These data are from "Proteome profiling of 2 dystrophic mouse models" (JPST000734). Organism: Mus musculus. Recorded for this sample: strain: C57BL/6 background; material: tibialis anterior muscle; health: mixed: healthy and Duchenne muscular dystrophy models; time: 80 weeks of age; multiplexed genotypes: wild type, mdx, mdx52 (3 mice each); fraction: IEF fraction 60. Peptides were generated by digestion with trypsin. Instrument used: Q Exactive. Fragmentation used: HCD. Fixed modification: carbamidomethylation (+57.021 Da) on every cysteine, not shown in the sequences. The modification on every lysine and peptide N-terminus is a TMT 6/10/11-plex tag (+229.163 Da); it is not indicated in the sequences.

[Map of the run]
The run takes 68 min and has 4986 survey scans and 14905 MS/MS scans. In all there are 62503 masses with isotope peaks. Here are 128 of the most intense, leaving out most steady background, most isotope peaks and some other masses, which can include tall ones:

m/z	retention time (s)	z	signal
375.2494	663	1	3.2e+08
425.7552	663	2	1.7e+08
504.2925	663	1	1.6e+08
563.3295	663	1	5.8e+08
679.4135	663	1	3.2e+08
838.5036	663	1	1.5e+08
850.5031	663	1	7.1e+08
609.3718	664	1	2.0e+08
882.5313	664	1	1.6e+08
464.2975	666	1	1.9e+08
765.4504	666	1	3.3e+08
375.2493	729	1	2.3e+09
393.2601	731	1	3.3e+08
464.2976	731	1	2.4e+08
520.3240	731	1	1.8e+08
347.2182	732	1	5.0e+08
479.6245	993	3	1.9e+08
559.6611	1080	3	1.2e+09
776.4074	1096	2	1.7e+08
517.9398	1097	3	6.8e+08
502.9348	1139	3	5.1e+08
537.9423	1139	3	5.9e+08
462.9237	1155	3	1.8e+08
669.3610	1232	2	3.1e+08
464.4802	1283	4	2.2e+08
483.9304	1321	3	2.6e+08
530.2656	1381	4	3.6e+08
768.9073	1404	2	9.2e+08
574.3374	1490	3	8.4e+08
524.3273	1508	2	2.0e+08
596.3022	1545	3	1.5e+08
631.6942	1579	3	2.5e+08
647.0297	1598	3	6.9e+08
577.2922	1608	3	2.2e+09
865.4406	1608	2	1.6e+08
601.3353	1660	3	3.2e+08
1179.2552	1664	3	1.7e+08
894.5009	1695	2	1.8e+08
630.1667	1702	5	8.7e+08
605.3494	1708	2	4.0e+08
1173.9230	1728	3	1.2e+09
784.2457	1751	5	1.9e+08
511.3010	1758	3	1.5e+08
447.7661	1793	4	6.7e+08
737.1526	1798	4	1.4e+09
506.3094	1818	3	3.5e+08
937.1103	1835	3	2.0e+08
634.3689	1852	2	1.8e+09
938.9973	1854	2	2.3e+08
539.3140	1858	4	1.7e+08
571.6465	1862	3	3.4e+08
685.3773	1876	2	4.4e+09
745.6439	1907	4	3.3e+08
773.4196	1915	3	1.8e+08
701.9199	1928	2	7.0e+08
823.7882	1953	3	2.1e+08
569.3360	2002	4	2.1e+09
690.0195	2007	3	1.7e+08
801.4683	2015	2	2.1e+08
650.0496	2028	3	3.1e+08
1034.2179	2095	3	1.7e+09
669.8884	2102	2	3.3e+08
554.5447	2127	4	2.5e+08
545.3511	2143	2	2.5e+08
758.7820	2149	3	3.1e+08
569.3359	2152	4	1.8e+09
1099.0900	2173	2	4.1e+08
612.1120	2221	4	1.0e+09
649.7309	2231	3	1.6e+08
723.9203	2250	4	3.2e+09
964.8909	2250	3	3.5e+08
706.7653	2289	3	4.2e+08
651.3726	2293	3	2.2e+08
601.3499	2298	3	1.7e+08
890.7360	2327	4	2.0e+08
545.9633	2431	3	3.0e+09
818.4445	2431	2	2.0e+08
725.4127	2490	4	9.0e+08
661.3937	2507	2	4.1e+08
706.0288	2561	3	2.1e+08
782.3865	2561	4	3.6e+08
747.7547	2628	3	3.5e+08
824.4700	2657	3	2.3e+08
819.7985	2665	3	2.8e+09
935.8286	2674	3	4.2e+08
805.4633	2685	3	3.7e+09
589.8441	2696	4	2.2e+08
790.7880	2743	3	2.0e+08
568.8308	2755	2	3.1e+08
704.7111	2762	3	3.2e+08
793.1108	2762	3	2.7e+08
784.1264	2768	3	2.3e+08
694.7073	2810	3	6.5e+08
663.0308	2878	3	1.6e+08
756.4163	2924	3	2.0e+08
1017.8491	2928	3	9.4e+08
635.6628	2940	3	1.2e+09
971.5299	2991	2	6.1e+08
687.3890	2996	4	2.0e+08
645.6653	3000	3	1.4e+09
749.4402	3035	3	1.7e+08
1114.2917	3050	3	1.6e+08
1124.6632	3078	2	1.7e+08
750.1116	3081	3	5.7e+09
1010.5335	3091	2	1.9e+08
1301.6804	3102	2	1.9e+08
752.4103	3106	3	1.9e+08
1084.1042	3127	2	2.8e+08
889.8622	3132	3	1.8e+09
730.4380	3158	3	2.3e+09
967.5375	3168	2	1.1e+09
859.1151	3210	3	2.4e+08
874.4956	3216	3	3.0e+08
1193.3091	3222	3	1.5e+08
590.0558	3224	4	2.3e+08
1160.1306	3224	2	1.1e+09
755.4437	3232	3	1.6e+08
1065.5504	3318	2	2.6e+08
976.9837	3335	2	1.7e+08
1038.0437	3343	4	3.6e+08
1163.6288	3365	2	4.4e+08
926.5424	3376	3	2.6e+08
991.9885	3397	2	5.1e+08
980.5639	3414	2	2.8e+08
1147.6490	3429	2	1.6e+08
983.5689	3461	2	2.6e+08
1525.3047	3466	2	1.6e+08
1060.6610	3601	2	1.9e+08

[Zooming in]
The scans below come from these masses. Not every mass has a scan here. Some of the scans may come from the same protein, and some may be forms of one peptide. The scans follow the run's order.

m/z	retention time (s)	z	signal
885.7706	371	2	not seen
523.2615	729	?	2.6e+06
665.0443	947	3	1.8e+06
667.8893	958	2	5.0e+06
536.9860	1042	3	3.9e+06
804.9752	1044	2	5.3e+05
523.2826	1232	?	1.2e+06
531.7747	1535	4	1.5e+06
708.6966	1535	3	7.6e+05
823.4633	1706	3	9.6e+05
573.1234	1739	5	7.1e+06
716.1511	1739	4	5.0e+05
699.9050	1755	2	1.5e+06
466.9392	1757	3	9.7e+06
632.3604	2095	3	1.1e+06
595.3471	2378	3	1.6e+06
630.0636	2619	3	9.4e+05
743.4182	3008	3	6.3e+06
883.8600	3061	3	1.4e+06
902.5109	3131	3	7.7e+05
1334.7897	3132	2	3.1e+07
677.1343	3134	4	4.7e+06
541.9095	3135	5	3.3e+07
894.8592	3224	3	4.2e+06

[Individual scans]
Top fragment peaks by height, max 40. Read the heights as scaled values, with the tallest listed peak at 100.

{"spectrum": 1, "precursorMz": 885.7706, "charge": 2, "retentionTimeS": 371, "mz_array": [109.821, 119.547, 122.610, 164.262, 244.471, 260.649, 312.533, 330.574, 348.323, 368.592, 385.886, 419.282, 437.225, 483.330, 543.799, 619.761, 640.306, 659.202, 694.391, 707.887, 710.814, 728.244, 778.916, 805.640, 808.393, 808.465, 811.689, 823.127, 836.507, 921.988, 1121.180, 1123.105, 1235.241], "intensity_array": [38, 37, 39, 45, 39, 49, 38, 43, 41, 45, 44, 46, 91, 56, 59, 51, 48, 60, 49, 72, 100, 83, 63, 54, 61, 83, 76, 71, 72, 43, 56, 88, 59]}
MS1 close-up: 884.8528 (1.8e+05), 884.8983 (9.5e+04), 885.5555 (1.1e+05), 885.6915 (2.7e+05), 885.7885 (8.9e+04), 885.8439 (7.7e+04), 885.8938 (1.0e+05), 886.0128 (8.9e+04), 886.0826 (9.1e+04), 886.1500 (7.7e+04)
Leading candidate: no confident match

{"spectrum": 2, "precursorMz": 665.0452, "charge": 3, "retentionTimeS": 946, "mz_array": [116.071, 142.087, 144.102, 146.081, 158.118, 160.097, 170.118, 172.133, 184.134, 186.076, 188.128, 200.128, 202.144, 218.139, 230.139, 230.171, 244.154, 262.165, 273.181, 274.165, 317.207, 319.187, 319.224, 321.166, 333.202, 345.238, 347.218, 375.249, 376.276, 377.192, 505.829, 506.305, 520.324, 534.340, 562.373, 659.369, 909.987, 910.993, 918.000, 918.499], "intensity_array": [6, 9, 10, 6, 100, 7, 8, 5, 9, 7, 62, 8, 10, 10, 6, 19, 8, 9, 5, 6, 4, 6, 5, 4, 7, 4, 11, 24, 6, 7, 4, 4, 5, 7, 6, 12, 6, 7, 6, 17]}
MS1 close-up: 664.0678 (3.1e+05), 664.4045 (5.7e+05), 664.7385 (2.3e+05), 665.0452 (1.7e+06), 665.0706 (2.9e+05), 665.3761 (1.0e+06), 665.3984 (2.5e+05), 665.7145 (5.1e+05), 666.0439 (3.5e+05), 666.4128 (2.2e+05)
Leading candidate: AREGEEEKTEK (confidence 60%)
Source protein: Ryanodine receptor 1 (Ryr1, E9PZQ0), if the peptide is right
Matched peaks: 230.171 [cleaved tag], 659.369 [precursor-NH3^3+], 244.154 [y2-H2O^2+], 376.276 [y1]

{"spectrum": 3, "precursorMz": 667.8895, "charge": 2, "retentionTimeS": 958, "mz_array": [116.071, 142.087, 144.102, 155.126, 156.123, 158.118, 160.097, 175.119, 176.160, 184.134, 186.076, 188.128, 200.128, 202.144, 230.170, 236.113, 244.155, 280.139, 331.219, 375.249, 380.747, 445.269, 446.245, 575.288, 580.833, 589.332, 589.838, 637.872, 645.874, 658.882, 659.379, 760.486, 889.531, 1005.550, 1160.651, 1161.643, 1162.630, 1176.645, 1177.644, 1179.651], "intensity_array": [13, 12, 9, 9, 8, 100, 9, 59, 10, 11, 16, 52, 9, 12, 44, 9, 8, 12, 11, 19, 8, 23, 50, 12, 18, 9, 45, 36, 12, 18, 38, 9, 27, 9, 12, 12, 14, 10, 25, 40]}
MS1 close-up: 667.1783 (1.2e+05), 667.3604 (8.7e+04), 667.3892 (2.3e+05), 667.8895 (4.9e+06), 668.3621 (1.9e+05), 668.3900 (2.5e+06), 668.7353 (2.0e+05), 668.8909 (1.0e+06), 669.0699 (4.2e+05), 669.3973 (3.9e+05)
Leading candidate: TDEKVER (confidence 80%)
Source protein: Microsomal glutathione S-transferase 1 (Mgst1, Q91VS7), if the peptide is right
Matched peaks: 175.119 [y1], 446.245 [b2], 230.170 [cleaved tag], 659.379 [precursor-NH3^2+], 889.531 [y5], 445.269 [y5^2+], 658.882 [precursor-H2O^2+], 580.833 [b6^2+], 1160.651 [b6], 575.288 [b3], 331.219 [b1], 760.486 [y4], 380.747 [y4^2+]

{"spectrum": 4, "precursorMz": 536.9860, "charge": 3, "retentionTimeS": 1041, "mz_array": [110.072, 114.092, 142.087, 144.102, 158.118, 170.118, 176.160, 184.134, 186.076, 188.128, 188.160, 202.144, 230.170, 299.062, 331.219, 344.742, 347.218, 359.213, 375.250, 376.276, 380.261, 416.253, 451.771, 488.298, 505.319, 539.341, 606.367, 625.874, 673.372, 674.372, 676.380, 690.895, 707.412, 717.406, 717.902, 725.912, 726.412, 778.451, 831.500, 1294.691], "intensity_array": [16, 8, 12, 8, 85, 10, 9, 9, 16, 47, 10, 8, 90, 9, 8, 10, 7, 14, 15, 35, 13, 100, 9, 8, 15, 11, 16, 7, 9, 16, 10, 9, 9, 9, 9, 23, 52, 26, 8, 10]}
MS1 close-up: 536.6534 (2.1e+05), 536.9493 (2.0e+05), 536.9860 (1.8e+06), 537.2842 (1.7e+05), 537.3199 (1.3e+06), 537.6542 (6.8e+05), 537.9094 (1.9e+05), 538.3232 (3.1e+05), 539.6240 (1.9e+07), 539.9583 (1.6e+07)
Leading candidate: EKDATTEK (confidence 99%)
Source protein: Ryanodine receptor 1 (Ryr1, E9PZQ0)
Matched peaks: 416.253 [b3^2+], 230.170 [cleaved tag], 376.276 [y1], 778.451 [y5], 606.367 [y3], 505.319 [y2], 359.213 [b1], 707.412 [y4], 451.771 [b4^2+], 331.219 [a1], 831.500 [b3], 625.874 [y7^2+]

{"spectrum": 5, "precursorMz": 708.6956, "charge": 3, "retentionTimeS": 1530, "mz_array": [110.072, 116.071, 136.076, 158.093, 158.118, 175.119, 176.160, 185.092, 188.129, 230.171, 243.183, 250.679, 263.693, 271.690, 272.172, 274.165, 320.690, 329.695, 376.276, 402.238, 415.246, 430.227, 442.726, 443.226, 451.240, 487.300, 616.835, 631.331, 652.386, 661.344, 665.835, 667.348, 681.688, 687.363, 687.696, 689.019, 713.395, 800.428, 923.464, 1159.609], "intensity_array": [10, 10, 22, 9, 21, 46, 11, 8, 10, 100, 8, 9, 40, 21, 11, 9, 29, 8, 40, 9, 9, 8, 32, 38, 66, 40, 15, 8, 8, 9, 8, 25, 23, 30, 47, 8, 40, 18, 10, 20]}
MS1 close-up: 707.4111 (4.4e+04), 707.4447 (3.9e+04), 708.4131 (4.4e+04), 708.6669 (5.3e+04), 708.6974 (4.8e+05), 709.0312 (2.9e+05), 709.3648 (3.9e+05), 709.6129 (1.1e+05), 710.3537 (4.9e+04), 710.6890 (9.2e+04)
Leading candidate: RRDEDM(+15.99)LYSPELAQR (confidence 90%)
Source protein: WW domain-binding protein 11 (Wbp11, Q923D5)
Matched peaks: 230.171 [cleaved tag], 451.240 [b5^2+], 687.696 [precursor-CH4SO^3+ isotope], 175.119 [y1], 713.395 [y6], 487.300 [y4], 442.726 [b5-NH3^2+], 687.363 [precursor-CH4SO^3+], 320.690 [b3-NH3^2+], 136.076 [immonium Y], 271.690 [b2^2+], 1159.609 [y10-CH4SO], 800.428 [y7], 158.093 [y1-NH3]

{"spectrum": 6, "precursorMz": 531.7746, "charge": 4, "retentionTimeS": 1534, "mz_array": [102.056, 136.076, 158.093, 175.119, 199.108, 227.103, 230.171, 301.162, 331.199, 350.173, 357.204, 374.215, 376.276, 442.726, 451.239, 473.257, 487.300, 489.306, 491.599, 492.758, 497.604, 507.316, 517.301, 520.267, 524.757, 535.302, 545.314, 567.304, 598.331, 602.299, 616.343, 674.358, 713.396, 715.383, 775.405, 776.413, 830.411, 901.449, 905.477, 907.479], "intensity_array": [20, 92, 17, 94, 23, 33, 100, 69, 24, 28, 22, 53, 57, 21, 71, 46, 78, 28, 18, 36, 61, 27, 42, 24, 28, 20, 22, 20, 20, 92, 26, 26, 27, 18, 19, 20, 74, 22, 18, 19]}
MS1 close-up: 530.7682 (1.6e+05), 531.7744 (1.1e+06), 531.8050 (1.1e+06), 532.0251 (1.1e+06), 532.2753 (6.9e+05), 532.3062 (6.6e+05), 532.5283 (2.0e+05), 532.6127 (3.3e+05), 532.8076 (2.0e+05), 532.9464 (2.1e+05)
The same neutral mass as scan 5, at another charge and at about the same time. Shared peaks include scan 5's b5^2+, y1, y4 and y6.
Leading candidate: RRDEDM(+15.99)LYSPELAQR (confidence 99%)
Source protein: WW domain-binding protein 11 (Wbp11, Q923D5)
Matched peaks: 230.171 [cleaved tag], 175.119 [y1], 136.076 [immonium Y], 487.300 [y4], 451.239 [b5^2+], 301.162 [b5^3+], 374.215 [y3], 227.103 [internal PE], 350.173 [b6^3+], 524.757 [b6^2+], 713.396 [y6], 616.343 [y5], 199.108 [internal PE-CO], 357.204 [y6^2+], 442.726 [b5-NH3^2+], 598.331 [y5-H2O], 102.056 [immonium E], 158.093 [y1-NH3]

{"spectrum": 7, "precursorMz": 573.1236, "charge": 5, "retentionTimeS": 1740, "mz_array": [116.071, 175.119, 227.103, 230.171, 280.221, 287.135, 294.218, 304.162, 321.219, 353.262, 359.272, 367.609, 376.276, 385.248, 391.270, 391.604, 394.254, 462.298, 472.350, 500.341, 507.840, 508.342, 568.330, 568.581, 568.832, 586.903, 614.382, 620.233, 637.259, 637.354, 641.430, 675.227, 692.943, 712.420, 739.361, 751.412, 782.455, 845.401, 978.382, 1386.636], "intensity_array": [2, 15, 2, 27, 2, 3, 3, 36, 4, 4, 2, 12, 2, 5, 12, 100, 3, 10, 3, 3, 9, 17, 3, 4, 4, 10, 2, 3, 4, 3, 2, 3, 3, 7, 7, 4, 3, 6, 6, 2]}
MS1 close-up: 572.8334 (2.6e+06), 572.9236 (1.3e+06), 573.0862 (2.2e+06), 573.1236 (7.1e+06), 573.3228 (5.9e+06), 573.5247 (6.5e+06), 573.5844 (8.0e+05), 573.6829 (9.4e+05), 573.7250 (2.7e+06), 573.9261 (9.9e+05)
Leading candidate: KIKDPDAAKPEDW(+31.99)DER (confidence 90%)
Source protein: Calreticulin (Calr, P14211)
Matched peaks: 391.604 [b4^3+], 304.162 [y2], 230.171 [cleaved tag], 175.119 [y1], 586.903 [b4^2+], 462.298 [b6^3+], 739.361 [y10^2+], 712.420 [internal PDAAK], 845.401 [y12^2+], 978.382 [y7], 637.259 [y4], 353.262 [b3^3+], 500.341 [internal AAK], 287.135 [y2-NH3], 620.233 [y4-NH3], 675.227 [internal PEDW(+31.99)D], 294.218 [b1^2+], 692.943 [b6^2+], 227.103 [internal PE]

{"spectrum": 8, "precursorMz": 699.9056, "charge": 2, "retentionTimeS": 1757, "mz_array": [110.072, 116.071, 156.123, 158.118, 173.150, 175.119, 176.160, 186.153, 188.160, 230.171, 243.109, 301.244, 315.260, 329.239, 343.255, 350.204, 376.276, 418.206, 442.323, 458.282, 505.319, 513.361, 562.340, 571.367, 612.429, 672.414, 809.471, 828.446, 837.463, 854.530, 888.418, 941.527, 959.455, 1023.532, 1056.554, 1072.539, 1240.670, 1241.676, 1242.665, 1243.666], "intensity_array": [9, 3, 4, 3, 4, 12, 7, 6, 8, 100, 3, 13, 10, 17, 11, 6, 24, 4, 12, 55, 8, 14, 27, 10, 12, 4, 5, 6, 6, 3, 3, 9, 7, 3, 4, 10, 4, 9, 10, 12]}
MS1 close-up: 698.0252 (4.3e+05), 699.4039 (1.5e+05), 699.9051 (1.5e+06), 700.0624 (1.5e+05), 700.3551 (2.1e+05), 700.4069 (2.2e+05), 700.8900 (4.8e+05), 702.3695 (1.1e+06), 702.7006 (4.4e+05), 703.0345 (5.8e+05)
Leading candidate: LDIEHGEK (confidence 99%)
Source protein: WD repeat-containing protein 53 (Wdr53, Q9DB94)
Matched peaks: 230.171 [cleaved tag], 458.282 [b2], 562.340 [y3], 376.276 [y1], 343.255 [b1], 571.367 [b3], 315.260 [a1], 941.527 [y6], 110.072 [immonium H], 505.319 [y2], 837.463 [b5], 828.446 [y5], 350.204 [y4^2+], 809.471 [a5], 1056.554 [y7], 1023.532 [b7]
Probably mixed in: VLAVNQENER (2+, m/z 700.89): 175.119 [y1], 418.206 [y3], 442.323 [b2], 513.361 [b3], 612.429 [b4], 854.530 [b6], 888.418 [y7], 959.455 [y8], 1072.539 [y9]

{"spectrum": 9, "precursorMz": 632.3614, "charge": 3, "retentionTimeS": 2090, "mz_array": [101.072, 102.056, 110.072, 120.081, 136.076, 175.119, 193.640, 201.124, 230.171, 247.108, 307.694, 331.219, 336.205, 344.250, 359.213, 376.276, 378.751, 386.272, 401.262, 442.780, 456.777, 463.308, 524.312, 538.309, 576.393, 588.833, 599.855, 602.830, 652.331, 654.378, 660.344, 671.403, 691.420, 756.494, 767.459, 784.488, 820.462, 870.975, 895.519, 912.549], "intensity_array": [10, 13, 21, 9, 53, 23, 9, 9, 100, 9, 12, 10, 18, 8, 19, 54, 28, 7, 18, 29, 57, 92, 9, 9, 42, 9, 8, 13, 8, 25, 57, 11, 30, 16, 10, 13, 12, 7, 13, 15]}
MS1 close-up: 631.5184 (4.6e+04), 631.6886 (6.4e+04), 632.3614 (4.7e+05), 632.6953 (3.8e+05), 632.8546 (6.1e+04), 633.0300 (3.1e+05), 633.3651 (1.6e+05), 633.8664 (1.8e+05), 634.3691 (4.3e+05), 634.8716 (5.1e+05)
Leading candidate: RVEGIQYEDISK (confidence 99%)
Source protein: DNA/RNA-binding protein KIN17 (Kin, Q8K339)
Matched peaks: 230.171 [cleaved tag], 463.308 [y2], 660.344 [b9^2+], 456.777 [b6^2+], 376.276 [y1], 136.076 [immonium Y], 576.393 [y3], 691.420 [y4], 654.378 [b4-NH3], 336.205 [b4^2+], 756.494 [a5], 912.549 [b6], 895.519 [b6-NH3], 102.056 [immonium E], 602.830 [b8^2+], 784.488 [b5], 307.694 [b3^2+], 820.462 [y5], 671.403 [b4], 767.459 [b5-NH3], 101.072 [immonium Q], 193.640 [b1^2+], 538.309 [b7^2+], 201.124 [internal IS], 386.272 [b1]

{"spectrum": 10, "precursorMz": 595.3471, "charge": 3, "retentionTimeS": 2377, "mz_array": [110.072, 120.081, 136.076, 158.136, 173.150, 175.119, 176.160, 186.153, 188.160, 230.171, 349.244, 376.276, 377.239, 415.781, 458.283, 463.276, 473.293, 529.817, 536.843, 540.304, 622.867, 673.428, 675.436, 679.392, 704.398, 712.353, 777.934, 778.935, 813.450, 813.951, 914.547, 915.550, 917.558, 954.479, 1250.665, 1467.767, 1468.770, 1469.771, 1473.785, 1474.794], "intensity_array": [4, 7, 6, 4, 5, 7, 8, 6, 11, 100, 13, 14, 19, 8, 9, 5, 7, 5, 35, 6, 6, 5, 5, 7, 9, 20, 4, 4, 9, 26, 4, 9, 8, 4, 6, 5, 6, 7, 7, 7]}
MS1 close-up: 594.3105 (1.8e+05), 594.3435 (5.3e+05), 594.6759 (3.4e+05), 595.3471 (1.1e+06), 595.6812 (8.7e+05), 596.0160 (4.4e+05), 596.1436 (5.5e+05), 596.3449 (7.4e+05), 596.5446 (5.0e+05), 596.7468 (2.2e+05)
Leading candidate: FYGDLEKD(-18.01)K (confidence 90%)
Source protein: Calreticulin (Calr, P14211)
Matched peaks: 230.171 [cleaved tag], 536.843 [y5^2+], 712.353 [b4], 377.239 [b1], 376.276 [y1], 349.244 [a1], 704.398 [y8^2+], 415.781 [y3^2+], 473.293 [y2], 120.081 [immonium F], 622.867 [y7^2+], 136.076 [immonium Y], 540.304 [b2], 954.479 [b6]

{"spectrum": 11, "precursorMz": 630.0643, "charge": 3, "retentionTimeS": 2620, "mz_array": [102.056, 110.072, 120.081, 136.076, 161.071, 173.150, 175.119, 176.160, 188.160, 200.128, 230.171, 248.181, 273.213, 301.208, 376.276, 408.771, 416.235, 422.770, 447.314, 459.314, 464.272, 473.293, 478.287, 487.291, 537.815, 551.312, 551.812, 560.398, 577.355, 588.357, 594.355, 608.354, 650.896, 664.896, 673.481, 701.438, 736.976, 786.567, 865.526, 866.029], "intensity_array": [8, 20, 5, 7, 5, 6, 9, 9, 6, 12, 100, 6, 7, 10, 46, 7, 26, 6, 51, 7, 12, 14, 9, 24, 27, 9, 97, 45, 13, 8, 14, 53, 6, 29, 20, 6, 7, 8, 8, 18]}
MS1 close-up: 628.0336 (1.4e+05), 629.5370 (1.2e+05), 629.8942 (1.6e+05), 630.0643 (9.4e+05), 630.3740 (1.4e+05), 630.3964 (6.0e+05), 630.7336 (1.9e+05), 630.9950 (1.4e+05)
Leading candidate: ADKAEEIIIAK (confidence 99%)
Source protein: Tubulin-specific chaperone E (Tbce, Q8CIV8)
Matched peaks: 230.171 [cleaved tag], 551.812 [b6^2+], 608.354 [b7^2+], 447.314 [y2], 376.276 [y1], 560.398 [y3], 664.896 [b8^2+], 416.235 [b2], 487.291 [b5^2+], 673.481 [y4], 473.293 [internal DK], 301.208 [b1], 478.287 [b5-H2O^2+], 102.056 [immonium E], 786.567 [y5], 273.213 [a1], 736.976 [y9^2+], 422.770 [b4^2+]

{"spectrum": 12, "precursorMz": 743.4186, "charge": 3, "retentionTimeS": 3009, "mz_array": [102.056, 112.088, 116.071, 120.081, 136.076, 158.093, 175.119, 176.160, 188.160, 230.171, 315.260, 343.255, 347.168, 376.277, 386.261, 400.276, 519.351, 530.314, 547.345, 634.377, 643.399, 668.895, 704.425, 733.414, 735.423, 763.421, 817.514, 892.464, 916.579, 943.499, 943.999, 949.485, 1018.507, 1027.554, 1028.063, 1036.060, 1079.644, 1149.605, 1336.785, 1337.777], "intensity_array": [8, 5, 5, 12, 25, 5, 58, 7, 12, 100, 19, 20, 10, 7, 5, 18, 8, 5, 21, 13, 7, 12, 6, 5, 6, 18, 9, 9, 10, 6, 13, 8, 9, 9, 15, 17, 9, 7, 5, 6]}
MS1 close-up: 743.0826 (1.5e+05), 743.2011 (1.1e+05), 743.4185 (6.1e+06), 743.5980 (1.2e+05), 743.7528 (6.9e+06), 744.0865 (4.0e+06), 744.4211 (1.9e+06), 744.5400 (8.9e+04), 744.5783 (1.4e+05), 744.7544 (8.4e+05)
Leading candidate: LGFSEEGSLYVLKGDR (confidence 99%)
Source protein: Calsequestrin-2 (Casq2, O09161)
Matched peaks: 230.171 [cleaved tag], 175.119 [y1], 136.076 [immonium Y], 547.345 [b3], 343.255 [b1], 315.260 [a1], 400.276 [b2], 763.421 [b5], 634.377 [b4], 943.999 [y15^2+ isotope], 668.895 [y10^2+], 120.081 [immonium F], 347.168 [y3], 916.579 [y6], 892.464 [b6], 1079.644 [y7], 1018.507 [b8-H2O], 817.514 [y5], 519.351 [a3], 102.056 [immonium E], 949.485 [b7], 643.399 [internal LKGD], 1149.605 [b9], 1337.777 [y10 isotope], 704.425 [y4], 735.423 [a5], 943.499 [y15^2+], 112.088 [immonium R-NH3], 530.314 [internal KGD], 733.414 [y11^2+], 158.093 [y1-NH3], 1336.785 [y10]

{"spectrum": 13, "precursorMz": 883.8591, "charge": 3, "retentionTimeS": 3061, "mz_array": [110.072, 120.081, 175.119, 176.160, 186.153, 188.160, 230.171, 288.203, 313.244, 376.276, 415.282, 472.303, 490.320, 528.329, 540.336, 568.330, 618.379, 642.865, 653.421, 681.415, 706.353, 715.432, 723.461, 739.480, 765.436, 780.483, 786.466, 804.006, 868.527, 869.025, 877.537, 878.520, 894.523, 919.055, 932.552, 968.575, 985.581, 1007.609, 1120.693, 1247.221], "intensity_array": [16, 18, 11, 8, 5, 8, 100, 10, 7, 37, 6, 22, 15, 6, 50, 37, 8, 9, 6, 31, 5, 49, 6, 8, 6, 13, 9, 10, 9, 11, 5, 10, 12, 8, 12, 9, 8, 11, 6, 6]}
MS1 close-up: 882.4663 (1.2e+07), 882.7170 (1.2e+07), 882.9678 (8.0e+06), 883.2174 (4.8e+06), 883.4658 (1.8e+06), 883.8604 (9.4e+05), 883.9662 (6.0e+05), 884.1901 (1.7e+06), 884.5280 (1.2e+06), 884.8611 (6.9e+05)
Leading candidate: D(-18.01)QLIVNLLKEEQAPQNK (confidence 85%)
Source protein: L-lactate dehydrogenase A chain (Ldha, P06151)
Matched peaks: 230.171 [cleaved tag], 540.336 [a3], 715.432 [y4], 568.330 [b3], 376.276 [y1], 681.415 [b4], 490.320 [y2], 780.483 [b5], 932.552 [b12^2+], 894.523 [b6], 869.025 [b11^2+ isotope], 1007.609 [b7], 804.006 [b10^2+], 878.520 [y11^2+], 868.527 [b11^2+], 786.466 [y5], 618.379 [y3], 739.480 [b9^2+], 653.421 [a4], 1120.693 [b8], 765.436 [y9^2+]

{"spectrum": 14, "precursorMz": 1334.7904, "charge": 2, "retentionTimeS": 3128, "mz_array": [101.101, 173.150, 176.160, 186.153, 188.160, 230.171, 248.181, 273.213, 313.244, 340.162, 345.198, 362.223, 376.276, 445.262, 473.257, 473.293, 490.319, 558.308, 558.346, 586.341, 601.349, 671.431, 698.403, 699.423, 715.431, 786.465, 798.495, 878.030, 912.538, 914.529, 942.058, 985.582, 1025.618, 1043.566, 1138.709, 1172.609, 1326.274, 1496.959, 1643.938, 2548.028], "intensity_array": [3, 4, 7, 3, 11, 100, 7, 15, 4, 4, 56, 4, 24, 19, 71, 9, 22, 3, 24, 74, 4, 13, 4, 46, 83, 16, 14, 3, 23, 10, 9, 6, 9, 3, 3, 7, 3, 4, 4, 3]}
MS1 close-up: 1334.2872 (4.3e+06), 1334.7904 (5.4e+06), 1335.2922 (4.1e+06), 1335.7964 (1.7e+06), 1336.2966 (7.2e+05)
Leading candidate: DQLIVNLLKEEQAPQNK at M+1 (confidence 90%)
Source protein: L-lactate dehydrogenase A chain (Ldha, P06151)
Matched peaks: 230.171 [cleaved tag], 715.431 [y4], 586.341 [b3], 473.257 [b2], 345.198 [b1], 699.423 [b4], 376.276 [y1], 558.346 [a3], 912.538 [b6], 490.319 [y2], 445.262 [a2], 786.465 [y5], 798.495 [b5], 671.431 [a4], 914.529 [y6], 1025.618 [b7], 473.293 [y2-NH3], 1172.609 [y8], 698.403 [y4-NH3], 601.349 [y3-NH3], 340.162 [internal PQN], 1138.709 [b8], 1043.566 [y7]

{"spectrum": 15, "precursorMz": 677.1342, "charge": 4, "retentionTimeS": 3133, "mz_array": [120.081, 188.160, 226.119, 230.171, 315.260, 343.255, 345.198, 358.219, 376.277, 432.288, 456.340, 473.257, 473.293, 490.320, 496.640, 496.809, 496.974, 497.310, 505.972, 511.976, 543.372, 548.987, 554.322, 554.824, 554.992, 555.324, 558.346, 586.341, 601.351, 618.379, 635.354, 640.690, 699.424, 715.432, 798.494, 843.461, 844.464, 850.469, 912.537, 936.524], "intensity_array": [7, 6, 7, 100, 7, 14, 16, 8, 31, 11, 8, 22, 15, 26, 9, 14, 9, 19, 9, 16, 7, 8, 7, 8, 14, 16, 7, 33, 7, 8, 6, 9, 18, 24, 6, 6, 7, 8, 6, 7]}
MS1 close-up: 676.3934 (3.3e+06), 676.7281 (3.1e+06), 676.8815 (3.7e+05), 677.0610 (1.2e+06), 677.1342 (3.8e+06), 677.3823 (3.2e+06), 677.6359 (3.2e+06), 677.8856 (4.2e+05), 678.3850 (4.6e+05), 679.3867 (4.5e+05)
Against scan 13, the neutral mass is about 55.95 Da heavier. Recurring here: that scan's y1, y2, y3 and y4.
Leading candidate: DQLIVNLLKEEQAPQNK and a calcium ion in place of two protons (+37.947 Da), position not fixed by the fragments (confidence 90%)
Source protein: L-lactate dehydrogenase A chain (Ldha, P06151)
Matched peaks: 230.171 [cleaved tag], 586.341 [b3], 376.277 [y1], 490.320 [y2], 715.432 [y4], 473.257 [b2], 699.424 [b4], 345.198 [b1], 473.293 [y2-NH3], 618.379 [y3], 358.219 [y4^2+], 601.351 [y3-NH3], 226.119 [internal PQ], 558.346 [a3], 912.537 [b6], 798.494 [b5]

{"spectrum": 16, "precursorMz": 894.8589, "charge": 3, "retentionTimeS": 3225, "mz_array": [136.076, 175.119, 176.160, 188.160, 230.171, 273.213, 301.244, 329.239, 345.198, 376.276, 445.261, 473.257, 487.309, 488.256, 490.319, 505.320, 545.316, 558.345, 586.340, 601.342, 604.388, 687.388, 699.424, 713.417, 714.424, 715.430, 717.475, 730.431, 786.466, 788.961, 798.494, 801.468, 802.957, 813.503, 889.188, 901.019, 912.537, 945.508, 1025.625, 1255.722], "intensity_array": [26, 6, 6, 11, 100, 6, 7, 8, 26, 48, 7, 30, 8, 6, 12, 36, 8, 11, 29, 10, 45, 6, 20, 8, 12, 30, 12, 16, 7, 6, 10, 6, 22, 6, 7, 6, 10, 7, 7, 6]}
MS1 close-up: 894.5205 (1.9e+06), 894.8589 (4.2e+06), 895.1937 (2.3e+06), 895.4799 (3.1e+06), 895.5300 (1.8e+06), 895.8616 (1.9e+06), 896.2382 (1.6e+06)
Leading candidate: DQLIVDLLKEE(+14.02)QAPQNK (confidence 75%); alternatively DQLIVDLLKE(+14.02)EQAPQNK (confidence 10%)
Source protein: L-lactate dehydrogenase A chain (Ldha, P06151) (or a close relative)
Matched peaks for the leading candidate: 230.171 [cleaved tag], 376.276 [y1], 715.430 [y4], 473.257 [b2], 586.340 [b3], 345.198 [b1], 699.424 [b4], 490.319 [y2], 558.345 [a3], 798.494 [b5], 786.466 [y5], 445.261 [a2], 889.188 [precursor-NH3^3+], 813.503 [b10^2+]

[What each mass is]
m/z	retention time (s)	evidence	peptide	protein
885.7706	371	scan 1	no label	-
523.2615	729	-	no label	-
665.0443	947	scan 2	AREGEEEKTEK (uncertain)	Ryr1, if the peptide is right
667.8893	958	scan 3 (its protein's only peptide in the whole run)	TDEKVER (uncertain)	Mgst1, if the peptide is right (rests on one peptide)
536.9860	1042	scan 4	EKDATTEK	Ryr1
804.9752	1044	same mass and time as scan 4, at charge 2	EKDATTEK	Ryr1
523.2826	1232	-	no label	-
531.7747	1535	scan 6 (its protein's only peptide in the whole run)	RRDEDM(+15.99)LYSPELAQR	Wbp11 (rests on one peptide)
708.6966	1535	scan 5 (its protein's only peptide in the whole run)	RRDEDM(+15.99)LYSPELAQR	Wbp11 (rests on one peptide)
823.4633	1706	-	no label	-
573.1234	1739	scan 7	KIKDPDAAKPEDW(+31.99)DER	Calr
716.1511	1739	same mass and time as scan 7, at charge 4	KIKDPDAAKPEDW(+31.99)DER	Calr
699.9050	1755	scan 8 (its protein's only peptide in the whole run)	LDIEHGEK	Wdr53 (rests on one peptide)
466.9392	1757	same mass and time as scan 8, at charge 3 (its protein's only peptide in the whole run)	LDIEHGEK	Wdr53 (rests on one peptide)
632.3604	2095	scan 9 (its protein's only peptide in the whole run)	RVEGIQYEDISK	Kin (rests on one peptide)
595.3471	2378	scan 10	FYGDLEKD(-18.01)K	Calr
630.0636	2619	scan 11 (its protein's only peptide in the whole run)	ADKAEEIIIAK	Tbce (rests on one peptide)
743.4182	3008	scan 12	LGFSEEGSLYVLKGDR	Casq2
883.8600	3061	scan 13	D(-18.01)QLIVNLLKEEQAPQNK	Ldha
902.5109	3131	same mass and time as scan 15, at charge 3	DQLIVNLLKEEQAPQNK plus a calcium ion in place of two protons (+37.947 Da), site not determined	Ldha
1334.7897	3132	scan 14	DQLIVNLLKEEQAPQNK at M+1	Ldha
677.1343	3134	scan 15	DQLIVNLLKEEQAPQNK with a calcium ion in place of two protons (+37.947 Da) (unlocalised)	Ldha
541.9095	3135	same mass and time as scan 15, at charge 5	DQLIVNLLKEEQAPQNK with a calcium ion in place of two protons (+37.947 Da); the site is not settled	Ldha
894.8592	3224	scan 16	DQLIVDLLKEE(+14.02)QAPQNK (site uncertain)	Ldha (or a close relative)

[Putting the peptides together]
- Scans 7 and 10: 2 peptides of Calreticulin (Calr, P14211). These scans cover residues 56-64 and 207-222 of its 416 residues.
- Scans 13, 14, 15 and 16: 2 peptides of L-lactate dehydrogenase A chain (Ldha, P06151). These scans cover residues 6-22 of its 332 residues. 1 of the peptides could also come from a close relative.